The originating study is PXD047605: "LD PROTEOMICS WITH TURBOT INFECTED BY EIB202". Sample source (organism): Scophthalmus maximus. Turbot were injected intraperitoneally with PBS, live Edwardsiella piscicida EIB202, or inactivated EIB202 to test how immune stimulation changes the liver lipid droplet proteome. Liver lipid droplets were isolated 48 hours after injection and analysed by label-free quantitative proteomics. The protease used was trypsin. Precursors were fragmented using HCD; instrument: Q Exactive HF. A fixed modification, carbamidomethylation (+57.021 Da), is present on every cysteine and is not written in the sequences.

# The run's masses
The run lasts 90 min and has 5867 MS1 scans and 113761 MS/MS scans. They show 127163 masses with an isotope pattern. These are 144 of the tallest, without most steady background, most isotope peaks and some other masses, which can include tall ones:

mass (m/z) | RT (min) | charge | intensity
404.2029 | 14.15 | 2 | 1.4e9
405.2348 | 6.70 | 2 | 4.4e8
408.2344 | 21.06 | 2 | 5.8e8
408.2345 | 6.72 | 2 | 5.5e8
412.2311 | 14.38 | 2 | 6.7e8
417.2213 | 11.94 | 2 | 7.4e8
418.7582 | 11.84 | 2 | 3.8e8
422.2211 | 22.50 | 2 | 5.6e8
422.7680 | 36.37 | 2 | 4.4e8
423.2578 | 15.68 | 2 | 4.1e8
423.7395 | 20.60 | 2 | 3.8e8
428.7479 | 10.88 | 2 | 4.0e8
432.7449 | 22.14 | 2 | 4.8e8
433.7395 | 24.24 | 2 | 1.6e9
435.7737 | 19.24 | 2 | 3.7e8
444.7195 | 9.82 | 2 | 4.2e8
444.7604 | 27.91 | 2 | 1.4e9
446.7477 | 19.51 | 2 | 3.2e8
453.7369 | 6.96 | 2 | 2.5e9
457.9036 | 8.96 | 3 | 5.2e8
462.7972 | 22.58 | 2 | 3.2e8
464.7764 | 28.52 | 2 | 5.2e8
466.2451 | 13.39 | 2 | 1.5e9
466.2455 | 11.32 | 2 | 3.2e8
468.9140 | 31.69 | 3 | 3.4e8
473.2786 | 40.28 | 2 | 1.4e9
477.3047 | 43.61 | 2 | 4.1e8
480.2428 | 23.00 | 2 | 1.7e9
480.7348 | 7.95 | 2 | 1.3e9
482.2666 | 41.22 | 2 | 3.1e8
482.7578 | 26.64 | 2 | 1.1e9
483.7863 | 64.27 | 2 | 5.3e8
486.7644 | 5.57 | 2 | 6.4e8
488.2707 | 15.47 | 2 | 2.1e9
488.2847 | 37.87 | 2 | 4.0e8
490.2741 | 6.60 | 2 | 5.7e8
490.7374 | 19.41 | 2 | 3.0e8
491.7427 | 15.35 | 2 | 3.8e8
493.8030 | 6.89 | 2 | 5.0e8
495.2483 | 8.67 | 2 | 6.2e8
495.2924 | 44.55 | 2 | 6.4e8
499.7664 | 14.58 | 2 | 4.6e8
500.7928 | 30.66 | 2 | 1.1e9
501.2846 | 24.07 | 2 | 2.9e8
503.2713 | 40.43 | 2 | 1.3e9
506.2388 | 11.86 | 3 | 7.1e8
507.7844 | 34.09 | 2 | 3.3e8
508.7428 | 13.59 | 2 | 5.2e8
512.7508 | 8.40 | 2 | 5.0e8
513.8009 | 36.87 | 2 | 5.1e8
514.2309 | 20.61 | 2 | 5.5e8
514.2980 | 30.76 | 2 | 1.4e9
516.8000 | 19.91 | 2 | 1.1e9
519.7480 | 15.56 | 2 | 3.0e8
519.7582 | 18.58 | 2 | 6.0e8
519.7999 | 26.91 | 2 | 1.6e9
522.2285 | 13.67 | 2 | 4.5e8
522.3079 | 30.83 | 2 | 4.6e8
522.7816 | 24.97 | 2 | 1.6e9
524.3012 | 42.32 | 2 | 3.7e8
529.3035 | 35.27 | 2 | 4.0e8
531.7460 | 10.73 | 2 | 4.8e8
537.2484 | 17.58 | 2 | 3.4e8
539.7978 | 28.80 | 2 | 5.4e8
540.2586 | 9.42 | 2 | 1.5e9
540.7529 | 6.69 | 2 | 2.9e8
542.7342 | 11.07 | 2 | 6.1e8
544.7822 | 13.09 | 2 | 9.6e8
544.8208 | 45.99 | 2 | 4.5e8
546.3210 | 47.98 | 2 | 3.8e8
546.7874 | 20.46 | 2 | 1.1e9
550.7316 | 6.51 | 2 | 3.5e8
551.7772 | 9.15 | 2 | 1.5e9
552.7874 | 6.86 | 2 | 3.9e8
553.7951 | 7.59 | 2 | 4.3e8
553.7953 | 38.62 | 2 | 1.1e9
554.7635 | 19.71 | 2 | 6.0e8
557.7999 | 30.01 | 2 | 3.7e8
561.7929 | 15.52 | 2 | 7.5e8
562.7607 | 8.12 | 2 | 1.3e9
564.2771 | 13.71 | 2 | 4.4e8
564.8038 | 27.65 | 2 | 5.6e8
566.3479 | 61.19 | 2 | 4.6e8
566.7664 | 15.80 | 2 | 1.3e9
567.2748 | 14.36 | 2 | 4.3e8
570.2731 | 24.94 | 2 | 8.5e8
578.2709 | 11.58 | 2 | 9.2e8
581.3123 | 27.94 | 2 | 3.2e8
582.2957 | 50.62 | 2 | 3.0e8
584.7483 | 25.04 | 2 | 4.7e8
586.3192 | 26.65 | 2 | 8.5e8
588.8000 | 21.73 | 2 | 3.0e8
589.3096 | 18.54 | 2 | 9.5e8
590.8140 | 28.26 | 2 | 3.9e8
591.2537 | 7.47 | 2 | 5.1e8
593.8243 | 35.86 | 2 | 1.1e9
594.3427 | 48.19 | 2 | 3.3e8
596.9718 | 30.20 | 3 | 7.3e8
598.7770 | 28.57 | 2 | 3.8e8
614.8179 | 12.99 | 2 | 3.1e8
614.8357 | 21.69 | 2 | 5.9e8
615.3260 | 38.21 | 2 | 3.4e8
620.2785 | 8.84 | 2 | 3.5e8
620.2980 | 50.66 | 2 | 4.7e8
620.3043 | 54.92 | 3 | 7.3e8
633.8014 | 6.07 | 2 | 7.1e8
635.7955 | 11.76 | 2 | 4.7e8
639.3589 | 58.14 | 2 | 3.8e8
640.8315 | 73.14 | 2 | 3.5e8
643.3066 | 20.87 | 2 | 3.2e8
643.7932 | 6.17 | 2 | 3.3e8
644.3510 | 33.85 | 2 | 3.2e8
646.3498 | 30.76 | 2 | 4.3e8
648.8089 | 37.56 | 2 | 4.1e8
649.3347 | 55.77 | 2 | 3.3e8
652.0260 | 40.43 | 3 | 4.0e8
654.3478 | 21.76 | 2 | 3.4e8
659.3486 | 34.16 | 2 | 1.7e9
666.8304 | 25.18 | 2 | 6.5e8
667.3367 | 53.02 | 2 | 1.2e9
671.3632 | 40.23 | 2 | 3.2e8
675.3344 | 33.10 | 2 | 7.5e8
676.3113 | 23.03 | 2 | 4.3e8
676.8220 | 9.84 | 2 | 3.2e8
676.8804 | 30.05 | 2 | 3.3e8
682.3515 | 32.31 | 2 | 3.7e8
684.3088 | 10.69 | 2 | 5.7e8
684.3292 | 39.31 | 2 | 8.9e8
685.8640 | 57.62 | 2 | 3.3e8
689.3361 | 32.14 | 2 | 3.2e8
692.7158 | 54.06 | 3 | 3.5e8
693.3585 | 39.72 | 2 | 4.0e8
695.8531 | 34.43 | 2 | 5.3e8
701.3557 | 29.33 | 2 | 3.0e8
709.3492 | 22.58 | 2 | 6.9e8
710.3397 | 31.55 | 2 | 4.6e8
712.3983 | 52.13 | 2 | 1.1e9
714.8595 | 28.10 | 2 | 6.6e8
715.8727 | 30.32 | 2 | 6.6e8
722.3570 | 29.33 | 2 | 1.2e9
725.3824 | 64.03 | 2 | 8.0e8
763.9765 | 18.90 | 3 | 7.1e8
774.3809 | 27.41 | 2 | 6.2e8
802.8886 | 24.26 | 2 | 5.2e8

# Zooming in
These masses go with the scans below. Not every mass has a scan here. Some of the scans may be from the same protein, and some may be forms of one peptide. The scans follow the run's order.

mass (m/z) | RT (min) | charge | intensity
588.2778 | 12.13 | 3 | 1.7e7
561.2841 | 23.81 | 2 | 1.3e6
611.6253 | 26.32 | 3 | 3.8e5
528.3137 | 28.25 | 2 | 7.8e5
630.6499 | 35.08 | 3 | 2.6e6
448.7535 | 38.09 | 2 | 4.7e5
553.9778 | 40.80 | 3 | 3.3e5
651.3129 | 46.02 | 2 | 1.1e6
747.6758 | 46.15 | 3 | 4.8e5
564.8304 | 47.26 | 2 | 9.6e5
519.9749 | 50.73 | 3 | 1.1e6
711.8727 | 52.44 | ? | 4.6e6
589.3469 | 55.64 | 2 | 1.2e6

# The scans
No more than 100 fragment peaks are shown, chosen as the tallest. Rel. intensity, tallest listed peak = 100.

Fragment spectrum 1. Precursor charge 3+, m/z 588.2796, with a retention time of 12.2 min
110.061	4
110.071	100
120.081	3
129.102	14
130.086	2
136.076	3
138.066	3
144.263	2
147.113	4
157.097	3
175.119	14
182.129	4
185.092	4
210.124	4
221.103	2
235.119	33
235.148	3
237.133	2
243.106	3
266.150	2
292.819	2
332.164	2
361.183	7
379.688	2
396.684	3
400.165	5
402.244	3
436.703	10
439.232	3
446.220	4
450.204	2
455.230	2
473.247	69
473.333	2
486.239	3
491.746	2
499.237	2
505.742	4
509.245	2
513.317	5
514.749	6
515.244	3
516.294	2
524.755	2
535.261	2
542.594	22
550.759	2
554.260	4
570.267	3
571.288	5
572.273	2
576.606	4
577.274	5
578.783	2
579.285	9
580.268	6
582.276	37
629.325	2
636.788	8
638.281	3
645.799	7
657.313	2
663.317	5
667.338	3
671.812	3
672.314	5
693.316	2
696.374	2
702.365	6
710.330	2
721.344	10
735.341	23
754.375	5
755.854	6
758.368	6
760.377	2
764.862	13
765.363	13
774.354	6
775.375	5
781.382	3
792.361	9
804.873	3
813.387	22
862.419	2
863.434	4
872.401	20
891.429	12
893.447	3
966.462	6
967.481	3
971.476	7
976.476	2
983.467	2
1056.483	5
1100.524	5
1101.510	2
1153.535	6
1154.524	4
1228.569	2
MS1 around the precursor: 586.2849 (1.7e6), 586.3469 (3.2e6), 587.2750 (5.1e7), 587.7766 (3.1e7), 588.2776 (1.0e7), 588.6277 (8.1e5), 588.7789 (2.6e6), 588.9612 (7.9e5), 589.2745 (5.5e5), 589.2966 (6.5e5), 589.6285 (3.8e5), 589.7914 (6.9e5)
Suggested sequence: HPSVNQEVHFDPSNR - 99%
Assignments: 110.071 is imm. H, 473.247 is y4, 582.276 is precursor-H2O(3+), 235.119 is b2, 735.341 is y6, 813.387 is y14(2+), 542.594 is y14(3+), 872.401 is y7, 175.119 is y1, 765.363 is y13(2+) isotope, 764.862 is y13(2+), 891.429 is b8, 436.703 is y7(2+), 721.344 is y12(2+), 792.361 is b7, 579.285 is b10-H2O(2+), 636.788 is b11-H2O(2+), 971.476 is y8, 645.799 is b11(2+), 514.749 is b9(2+), 774.354 is b7-H2O, 755.854 is y13-H2O(2+), 672.314 is y11(2+) isotope, 663.317 is b6, 1100.524 is y9, 446.220 is b8(2+), 185.092 is int PS, 863.434 is a8, 505.742 is b9-H2O(2+), 671.812 is y11(2+), 120.081 is imm. F, 570.267 is y5-H2O, 396.684 is b7(2+), 804.873 is y14-NH3(2+), 486.239 is y8(2+), 157.097 is int PS-CO, 1228.569 is y10, 455.230 is y4-H2O, 535.261 is b5, 332.164 is b6(2+), 237.133 is int VH, 550.759 is y9(2+)

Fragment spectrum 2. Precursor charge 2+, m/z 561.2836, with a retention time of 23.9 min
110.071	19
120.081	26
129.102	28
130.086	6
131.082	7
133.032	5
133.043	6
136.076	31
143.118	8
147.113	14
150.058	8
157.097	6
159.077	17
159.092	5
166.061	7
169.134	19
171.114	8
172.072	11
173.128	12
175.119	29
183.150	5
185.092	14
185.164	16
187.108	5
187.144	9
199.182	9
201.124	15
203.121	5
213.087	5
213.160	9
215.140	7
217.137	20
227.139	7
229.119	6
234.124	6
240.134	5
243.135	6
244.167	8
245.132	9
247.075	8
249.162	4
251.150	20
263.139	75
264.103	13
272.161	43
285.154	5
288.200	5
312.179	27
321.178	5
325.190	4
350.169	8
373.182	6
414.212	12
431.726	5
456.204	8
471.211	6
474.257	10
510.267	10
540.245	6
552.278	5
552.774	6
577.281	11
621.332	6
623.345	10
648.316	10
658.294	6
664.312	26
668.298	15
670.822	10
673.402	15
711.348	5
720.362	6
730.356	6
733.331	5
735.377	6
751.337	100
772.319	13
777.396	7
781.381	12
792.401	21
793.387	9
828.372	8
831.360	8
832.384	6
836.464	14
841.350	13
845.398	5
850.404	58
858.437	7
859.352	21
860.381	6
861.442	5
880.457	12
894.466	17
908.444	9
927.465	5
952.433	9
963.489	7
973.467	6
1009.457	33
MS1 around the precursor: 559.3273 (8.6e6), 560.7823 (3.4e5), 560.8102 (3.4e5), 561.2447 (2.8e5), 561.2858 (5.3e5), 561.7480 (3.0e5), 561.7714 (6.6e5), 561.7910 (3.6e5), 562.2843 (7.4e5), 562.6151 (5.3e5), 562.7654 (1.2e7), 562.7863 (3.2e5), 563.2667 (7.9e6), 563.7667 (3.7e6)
Suggested sequence: TGLVSSSWER - 99%
Assignments: 751.337 is y6, 850.404 is y7, 272.161 is b3, 175.119 is y1, 664.312 is y5, 159.077 is b2, 244.167 is a3, 963.489 is y8, 131.082 is a2, 552.774 is precursor-NH3(2+), 159.092 is imm. W, 733.331 is y6-H2O, 552.278 is precursor-H2O(2+)

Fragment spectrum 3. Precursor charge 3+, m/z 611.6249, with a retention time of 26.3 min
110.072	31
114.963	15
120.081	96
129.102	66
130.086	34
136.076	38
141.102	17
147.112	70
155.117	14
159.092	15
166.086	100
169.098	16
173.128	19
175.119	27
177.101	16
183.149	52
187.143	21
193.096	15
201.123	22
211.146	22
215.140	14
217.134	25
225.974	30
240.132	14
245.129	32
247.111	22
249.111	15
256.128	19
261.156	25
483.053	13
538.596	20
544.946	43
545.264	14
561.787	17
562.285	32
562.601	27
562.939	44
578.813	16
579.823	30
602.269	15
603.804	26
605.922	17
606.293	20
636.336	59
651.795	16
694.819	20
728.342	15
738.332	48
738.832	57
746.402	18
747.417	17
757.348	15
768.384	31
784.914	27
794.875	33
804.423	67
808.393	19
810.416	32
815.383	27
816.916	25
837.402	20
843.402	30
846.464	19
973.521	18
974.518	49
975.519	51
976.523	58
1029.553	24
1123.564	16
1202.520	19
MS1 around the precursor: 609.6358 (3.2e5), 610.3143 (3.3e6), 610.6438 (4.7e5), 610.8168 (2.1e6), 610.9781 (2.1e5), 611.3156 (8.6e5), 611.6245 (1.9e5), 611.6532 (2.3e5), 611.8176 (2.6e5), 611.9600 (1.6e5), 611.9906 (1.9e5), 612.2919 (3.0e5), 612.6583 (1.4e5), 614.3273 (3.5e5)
Suggested sequence: FPLSSVVQCSSHQDNK - 99%
Assignments: 120.081 is imm. F, 147.112 is y1, 129.102 is y1-H2O, 738.832 is y13(2+) isotope, 738.332 is y13(2+), 562.939 is y15(3+) isotope, 130.086 is y1-NH3, 794.875 is y14(2+), 245.129 is b2, 110.072 is imm. H, 843.402 is y15(2+), 562.601 is y15(3+), 261.156 is y2, 217.134 is a2, 694.819 is y12(2+), 1202.520 is y10

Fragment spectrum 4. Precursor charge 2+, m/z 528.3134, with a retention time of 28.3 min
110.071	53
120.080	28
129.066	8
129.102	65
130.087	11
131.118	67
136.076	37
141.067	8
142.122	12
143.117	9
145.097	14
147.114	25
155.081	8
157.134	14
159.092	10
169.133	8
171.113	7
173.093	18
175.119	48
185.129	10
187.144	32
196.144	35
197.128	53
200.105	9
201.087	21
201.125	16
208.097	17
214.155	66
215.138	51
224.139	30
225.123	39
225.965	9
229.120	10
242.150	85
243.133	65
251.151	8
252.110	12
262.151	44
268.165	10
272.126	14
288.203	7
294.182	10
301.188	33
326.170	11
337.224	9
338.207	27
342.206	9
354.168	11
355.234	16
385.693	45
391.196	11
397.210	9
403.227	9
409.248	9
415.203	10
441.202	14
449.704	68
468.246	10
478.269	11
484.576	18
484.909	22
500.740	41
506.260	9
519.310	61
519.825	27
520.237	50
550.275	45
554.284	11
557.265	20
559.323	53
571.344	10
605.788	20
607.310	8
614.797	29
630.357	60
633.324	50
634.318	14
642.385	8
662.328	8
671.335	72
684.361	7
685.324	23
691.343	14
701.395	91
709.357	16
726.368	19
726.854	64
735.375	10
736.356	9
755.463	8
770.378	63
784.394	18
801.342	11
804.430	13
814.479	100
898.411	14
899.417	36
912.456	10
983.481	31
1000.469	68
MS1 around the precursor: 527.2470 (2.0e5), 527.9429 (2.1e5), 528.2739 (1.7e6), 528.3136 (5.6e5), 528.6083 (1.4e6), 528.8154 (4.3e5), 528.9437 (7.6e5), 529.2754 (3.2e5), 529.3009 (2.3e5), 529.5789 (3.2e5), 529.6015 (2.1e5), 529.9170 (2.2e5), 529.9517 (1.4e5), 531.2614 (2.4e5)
Suggested sequence: QLLAAGVVER - 99%
Assignments: 814.479 is y8, 701.395 is y7, 242.150 is b2, 214.155 is a2, 519.310 is precursor-H2O(2+), 630.357 is y6, 559.323 is y5, 175.119 is y1, 225.123 is b2-NH3, 224.139 is b2-H2O, 338.207 is b3-NH3, 355.234 is b3, 403.227 is y3, 337.224 is b3-H2O, 200.105 is int AAG, 409.248 is b4-NH3, 684.361 is y7-NH3
Likely also present: IQLEVTEHIEESR, charge 3, m/z 528.27; its peaks: 262.151 is y2, 391.196 is y3, 520.237 is y4, 633.324 is y5, 770.378 is y6, 899.417 is y7, 1000.469 is y8

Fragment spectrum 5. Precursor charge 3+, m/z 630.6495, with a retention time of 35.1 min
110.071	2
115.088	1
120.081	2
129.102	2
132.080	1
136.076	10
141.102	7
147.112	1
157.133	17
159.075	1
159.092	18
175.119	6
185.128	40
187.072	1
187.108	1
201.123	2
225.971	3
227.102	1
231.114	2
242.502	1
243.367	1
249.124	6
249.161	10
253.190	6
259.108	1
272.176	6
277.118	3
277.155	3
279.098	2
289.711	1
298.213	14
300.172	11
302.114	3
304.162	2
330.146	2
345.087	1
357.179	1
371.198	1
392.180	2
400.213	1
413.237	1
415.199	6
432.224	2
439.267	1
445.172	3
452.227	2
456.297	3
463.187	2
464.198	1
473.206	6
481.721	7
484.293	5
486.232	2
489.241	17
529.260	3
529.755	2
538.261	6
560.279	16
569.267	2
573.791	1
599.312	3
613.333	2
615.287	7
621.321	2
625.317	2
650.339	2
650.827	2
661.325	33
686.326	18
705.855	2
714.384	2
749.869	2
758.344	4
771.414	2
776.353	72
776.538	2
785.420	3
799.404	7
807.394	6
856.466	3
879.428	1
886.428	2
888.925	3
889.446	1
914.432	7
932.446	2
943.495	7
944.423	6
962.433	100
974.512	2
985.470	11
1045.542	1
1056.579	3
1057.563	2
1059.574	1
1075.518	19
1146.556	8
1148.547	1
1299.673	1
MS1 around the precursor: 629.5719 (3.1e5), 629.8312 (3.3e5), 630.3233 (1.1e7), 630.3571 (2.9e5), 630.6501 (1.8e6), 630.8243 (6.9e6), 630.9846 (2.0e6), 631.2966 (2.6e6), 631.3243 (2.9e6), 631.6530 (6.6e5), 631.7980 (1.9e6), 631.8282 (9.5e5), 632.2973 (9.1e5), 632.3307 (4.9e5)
Suggested sequence: IYDAQNELSAATHLTSR - 90%
Assignments: 136.076 is imm. Y, 249.161 is a2, 943.495 is y9, 807.394 is y15(2+), 175.119 is y1, 1056.579 is y10, 277.155 is b2, 888.925 is y16(2+), 785.420 is y7, 856.466 is y8, 110.071 is imm. H, 650.339 is y12(2+), 714.384 is y6, 613.333 is y5, 705.855 is y13-NH3(2+), 392.180 is b3, 1299.673 is y12
Likely also present: LAIWDTAGQER, charge 2, m/z 630.32; its peaks: 185.128 is b2, 298.213 is b3, 304.162 is y2, 484.293 is b4, 489.241 is y4, 560.279 is y5, 661.325 is y6, 776.353 is y7, 962.433 is y8, 1075.518 is y9, 1146.556 is y10

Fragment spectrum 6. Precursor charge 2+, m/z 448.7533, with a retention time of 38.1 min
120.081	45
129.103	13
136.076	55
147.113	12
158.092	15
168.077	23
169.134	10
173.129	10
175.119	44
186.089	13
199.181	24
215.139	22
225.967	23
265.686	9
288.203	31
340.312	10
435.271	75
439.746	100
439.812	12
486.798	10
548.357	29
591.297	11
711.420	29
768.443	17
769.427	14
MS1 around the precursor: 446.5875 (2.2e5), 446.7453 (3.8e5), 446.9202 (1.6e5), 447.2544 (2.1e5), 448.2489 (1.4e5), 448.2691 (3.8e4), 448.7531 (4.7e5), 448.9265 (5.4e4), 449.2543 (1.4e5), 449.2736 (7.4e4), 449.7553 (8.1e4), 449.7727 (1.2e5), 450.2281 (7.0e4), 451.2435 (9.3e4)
Suggested sequence: QGYLFIR - 99%
Assignments: 439.746 is precursor-H2O(2+), 435.271 is y3, 136.076 is imm. Y, 120.081 is imm. F, 175.119 is y1, 288.203 is y2, 711.420 is y5, 548.357 is y4, 168.077 is b2-H2O, 768.443 is y6, 158.092 is a2, 186.089 is b2, 591.297 is b5-H2O

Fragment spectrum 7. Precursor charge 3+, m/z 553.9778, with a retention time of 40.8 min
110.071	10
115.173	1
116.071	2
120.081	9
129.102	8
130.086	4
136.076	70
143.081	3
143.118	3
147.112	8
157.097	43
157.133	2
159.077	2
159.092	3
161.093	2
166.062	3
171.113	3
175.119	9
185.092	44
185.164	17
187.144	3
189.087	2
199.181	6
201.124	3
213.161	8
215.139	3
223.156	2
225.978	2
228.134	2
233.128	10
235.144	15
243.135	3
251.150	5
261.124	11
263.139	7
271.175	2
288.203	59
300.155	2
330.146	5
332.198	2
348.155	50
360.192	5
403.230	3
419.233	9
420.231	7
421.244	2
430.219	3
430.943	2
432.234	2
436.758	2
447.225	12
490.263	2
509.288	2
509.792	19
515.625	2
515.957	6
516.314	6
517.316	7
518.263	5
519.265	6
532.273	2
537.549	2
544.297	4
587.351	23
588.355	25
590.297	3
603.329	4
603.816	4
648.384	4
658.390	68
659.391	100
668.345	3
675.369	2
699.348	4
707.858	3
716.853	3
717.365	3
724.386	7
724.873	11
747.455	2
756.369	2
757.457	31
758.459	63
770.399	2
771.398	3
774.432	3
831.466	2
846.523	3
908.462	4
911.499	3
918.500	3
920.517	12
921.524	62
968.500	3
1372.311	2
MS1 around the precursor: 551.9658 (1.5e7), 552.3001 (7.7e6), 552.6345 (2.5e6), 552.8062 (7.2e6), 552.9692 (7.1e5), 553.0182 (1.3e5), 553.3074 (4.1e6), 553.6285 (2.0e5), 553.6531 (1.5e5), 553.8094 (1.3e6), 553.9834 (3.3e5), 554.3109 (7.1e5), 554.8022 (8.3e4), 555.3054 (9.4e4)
Suggested sequence: unknown
A peptide near this m/z would explain some peaks: SPYVAALDLR, charge 2, m/z 552.81; its peaks: 175.119 is y1, 185.092 is b2, 288.203 is y2, 348.155 is b3, 403.230 is y3, 447.225 is b4, 516.314 is y4, 518.263 is b5, 587.351 is y5, 658.390 is y6, 757.457 is y7, 920.517 is y8

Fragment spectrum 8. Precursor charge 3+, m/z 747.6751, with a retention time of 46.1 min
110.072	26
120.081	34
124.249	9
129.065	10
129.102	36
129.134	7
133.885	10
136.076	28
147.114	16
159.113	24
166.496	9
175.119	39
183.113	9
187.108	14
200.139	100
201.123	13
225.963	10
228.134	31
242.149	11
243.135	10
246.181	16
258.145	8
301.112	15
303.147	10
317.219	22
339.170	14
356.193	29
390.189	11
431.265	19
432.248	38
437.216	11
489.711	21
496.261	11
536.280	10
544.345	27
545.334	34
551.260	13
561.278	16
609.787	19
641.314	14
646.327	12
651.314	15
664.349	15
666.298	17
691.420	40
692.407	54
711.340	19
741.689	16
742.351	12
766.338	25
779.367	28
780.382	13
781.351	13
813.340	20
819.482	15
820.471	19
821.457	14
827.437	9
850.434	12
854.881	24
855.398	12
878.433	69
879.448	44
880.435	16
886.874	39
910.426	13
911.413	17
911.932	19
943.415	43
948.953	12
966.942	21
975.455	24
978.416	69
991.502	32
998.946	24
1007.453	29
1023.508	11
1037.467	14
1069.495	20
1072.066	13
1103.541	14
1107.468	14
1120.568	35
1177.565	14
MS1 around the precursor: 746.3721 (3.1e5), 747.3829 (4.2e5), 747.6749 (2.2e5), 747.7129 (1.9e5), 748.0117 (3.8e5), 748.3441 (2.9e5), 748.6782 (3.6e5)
Suggested sequence: NLQLFM[Oxidation]ENKEPDDDVFDR - 99%
Assignments: 200.139 is a2, 978.416 is y8, 943.415 is y15(2+), 886.874 is y14(2+), 175.119 is y1, 120.081 is imm. F, 228.134 is b2, 356.193 is b3, 1007.453 is y16(2+), 766.338 is y6, 975.455 is y16-CH4SO(2+), 854.881 is y14-CH4SO(2+), 998.946 is y16-NH3(2+), 489.711 is y8(2+), 813.340 is y13(2+), 666.298 is y11-H2O(2+), 911.413 is y15-CH4SO(2+), 651.314 is y5, 1107.468 is y9, 339.170 is b3-NH3, 437.216 is y3, 536.280 is y4

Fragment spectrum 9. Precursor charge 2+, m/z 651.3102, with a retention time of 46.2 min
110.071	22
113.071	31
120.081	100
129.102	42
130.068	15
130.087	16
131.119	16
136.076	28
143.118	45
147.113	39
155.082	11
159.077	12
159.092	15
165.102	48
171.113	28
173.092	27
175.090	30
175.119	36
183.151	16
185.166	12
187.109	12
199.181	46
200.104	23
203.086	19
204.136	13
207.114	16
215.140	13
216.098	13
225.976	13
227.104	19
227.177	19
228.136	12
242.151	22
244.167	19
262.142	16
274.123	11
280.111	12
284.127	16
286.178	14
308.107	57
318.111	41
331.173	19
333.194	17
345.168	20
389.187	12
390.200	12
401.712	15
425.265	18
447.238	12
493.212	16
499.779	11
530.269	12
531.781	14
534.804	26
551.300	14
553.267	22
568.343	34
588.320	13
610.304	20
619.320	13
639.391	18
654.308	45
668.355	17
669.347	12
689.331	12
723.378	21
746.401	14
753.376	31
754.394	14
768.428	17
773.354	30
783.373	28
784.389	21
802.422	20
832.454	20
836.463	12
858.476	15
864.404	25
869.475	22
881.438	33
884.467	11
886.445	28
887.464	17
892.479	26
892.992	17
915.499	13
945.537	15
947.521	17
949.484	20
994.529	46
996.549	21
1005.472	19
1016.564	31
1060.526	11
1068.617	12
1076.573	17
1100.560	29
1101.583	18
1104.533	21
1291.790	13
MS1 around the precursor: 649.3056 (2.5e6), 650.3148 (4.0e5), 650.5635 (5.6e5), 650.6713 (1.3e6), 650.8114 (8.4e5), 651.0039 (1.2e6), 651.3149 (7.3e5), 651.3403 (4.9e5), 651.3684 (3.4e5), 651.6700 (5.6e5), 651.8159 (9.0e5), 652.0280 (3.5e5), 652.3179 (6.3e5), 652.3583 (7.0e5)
Suggested sequence: FCLQVTSFDGK - 90%
Assignments: 120.081 is imm. F, 308.107 is b2, 994.529 is y9, 654.308 is y6, 129.102 is y1-H2O, 147.113 is y1, 881.438 is y8, 753.376 is y7, 864.404 is y8-NH3, 553.267 is y5, 130.087 is y1-NH3, 204.136 is y2, 280.111 is a2, 187.109 is y2-NH3
Likely also present: MADVIYYNWK, charge 2, m/z 651.81; its peaks: 203.086 is b2, 318.111 is b3, 333.194 is y2, 447.238 is y3, 530.269 is b5, 886.445 is y6

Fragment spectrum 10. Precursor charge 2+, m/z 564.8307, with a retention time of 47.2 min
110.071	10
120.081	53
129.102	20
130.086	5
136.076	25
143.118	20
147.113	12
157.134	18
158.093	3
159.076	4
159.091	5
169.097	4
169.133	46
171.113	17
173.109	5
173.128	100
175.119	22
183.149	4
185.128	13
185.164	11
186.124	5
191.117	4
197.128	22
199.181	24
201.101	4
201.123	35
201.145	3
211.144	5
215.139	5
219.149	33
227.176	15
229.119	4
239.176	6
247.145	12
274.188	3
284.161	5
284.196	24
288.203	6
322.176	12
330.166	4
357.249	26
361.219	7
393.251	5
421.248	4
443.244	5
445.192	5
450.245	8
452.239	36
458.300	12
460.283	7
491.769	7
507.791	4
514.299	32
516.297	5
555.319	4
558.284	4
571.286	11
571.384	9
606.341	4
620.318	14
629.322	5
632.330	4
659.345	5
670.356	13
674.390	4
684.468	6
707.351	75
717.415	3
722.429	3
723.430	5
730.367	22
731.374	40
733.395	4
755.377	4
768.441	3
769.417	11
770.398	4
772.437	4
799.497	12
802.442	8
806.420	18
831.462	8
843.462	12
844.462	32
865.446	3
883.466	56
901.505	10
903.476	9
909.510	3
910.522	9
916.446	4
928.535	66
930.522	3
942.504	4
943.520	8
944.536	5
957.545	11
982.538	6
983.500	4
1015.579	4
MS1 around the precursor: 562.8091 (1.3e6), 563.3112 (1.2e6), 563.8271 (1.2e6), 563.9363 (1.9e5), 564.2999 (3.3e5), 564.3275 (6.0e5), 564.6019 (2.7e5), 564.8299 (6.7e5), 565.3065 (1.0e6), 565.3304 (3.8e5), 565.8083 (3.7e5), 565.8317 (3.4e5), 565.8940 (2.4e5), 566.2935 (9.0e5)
Suggested sequence: TVEDILTPLK - 99%
Assignments: 173.128 is a2, 928.535 is y8, 201.123 is b2, 514.299 is y9(2+), 357.249 is y3, 129.102 is y1-H2O, 458.300 is y4, 147.113 is y1, 799.497 is y7, 910.522 is y8-H2O, 571.384 is y5, 684.468 is y6, 982.538 is b9, 130.086 is y1-NH3, 445.192 is b4, 330.166 is b3, 558.284 is b5

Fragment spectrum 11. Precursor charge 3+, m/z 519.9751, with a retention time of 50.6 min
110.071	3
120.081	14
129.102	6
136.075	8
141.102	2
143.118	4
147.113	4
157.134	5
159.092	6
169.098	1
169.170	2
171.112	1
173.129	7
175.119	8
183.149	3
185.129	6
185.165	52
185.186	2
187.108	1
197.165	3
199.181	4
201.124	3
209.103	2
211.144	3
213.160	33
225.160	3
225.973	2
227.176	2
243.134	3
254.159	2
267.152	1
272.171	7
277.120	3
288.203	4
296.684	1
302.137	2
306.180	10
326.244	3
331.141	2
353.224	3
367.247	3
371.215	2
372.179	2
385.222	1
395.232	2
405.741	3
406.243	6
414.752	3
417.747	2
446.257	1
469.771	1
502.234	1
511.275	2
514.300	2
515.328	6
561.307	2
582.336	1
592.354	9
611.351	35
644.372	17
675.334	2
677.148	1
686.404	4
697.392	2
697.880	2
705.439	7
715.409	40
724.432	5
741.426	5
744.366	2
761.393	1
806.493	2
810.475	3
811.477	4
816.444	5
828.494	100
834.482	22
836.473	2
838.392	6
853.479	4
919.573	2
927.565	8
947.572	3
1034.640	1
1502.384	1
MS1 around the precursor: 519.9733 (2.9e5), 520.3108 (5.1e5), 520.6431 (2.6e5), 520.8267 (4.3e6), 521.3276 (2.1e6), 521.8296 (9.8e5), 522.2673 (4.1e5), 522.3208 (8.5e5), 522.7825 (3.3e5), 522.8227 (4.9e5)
Suggested sequence: RPLPQLEIPLEPR - 99%
Assignments: 611.351 is y5, 834.482 is b7, 644.372 is y11-NH3(2+), 306.180 is y5(2+), 592.354 is b5, 175.119 is y1, 705.439 is b6, 272.171 is y2, 724.432 is y6, 853.479 is y7, 353.224 is b6(2+), 947.572 is b8, 367.247 is b3, 514.300 is y4, 254.159 is b2, 417.747 is b7(2+), 919.573 is a8, 806.493 is a7, 296.684 is b5(2+)
Likely also present: LVLAENLLR, charge 2, m/z 520.83; its peaks: 213.160 is b2, 288.203 is y2, 326.244 is b3, 515.328 is y4, 715.409 is y6, 828.494 is y7, 927.565 is y8

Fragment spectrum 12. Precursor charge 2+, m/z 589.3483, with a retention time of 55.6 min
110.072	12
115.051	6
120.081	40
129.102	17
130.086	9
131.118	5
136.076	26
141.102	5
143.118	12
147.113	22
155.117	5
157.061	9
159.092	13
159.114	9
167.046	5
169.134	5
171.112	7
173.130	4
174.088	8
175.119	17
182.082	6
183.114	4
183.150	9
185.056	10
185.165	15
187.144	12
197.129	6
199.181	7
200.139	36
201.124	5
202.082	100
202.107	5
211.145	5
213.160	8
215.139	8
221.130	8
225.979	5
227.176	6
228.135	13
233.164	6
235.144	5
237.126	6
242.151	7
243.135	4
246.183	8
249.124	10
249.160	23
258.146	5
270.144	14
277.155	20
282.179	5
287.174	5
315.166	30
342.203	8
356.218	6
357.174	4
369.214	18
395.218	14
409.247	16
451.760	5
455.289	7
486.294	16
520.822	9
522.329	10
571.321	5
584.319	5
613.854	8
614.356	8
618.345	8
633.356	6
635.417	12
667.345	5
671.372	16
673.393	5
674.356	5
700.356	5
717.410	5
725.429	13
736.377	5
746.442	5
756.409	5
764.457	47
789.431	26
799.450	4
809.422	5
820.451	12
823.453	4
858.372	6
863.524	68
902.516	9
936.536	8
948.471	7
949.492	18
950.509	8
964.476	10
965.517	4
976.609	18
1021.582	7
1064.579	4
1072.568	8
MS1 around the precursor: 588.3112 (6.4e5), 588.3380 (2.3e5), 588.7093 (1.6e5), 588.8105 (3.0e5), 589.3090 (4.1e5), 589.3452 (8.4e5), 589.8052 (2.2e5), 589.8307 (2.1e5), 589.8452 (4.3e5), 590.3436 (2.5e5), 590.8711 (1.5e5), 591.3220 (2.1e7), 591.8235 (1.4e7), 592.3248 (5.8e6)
Suggested sequence: SNIVEILYVK - 99%
Assignments: 202.082 is b2, 863.524 is y7, 764.457 is y6, 315.166 is b3, 136.076 is imm. Y, 147.113 is y1, 976.609 is y8, 129.102 is y1-H2O, 409.247 is y3, 635.417 is y5, 522.329 is y4, 185.056 is b2-NH3, 130.086 is y1-NH3, 342.203 is int IVE, 174.088 is a2, 246.183 is y2, 455.289 is int IVEI, 356.218 is int EIL, 287.174 is a3, 746.442 is y6-H2O

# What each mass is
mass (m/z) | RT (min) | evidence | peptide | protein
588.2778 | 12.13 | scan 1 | HPSVNQEVHFDPSNR | Metal transporter (A0A6A4SYP5)
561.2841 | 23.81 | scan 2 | TGLVSSSWER | DCC-interacting protein 13-alpha (A0A2U9BE42)
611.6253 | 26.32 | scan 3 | FPLSSVVQCSSHQDNK | DCC-interacting protein 13-alpha (A0A2U9BE42)
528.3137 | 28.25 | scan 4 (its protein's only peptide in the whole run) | QLLAAGVVER | Putative alpha-methylacyl-CoA racemase (A0A2U9CFQ2) (rests on one peptide)
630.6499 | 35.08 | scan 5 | IYDAQNELSAATHLTSR | DCC-interacting protein 13-alpha (A0A2U9BE42)
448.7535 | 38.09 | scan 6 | QGYLFIR | DCC-interacting protein 13-alpha (A0A2U9BE42)
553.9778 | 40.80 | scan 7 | unknown | -
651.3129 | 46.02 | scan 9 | FCLQVTSFDGK | DCC-interacting protein 13-alpha (A0A2U9BE42)
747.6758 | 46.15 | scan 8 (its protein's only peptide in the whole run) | NLQLFM[Oxidation]ENKEPDDDVFDR | DNA topoisomerase I (A0A6A4SZ55) (rests on one peptide)
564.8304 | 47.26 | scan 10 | TVEDILTPLK | Metal transporter (A0A6A4SYP5)
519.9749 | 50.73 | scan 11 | RPLPQLEIPLEPR | Metal transporter (A0A6A4SYP5)
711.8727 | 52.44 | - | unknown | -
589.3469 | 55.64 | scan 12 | SNIVEILYVK | Metal transporter (A0A6A4SYP5)

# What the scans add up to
- Scans 1, 10, 11 and 12: 4 peptides of Metal transporter (F2P81_009417, A0A6A4SYP5). These scans cover residues 352-361, 396-405, 502-514 and 569-583 of its 1036 residues.
- Scans 2, 3, 5, 6 and 9: 5 peptides of DCC-interacting protein 13-alpha (SMAX5B_001081, A0A2U9BE42). These scans cover residues 47-63, 282-288, 291-300, 341-351 and 565-580 of its 708 residues.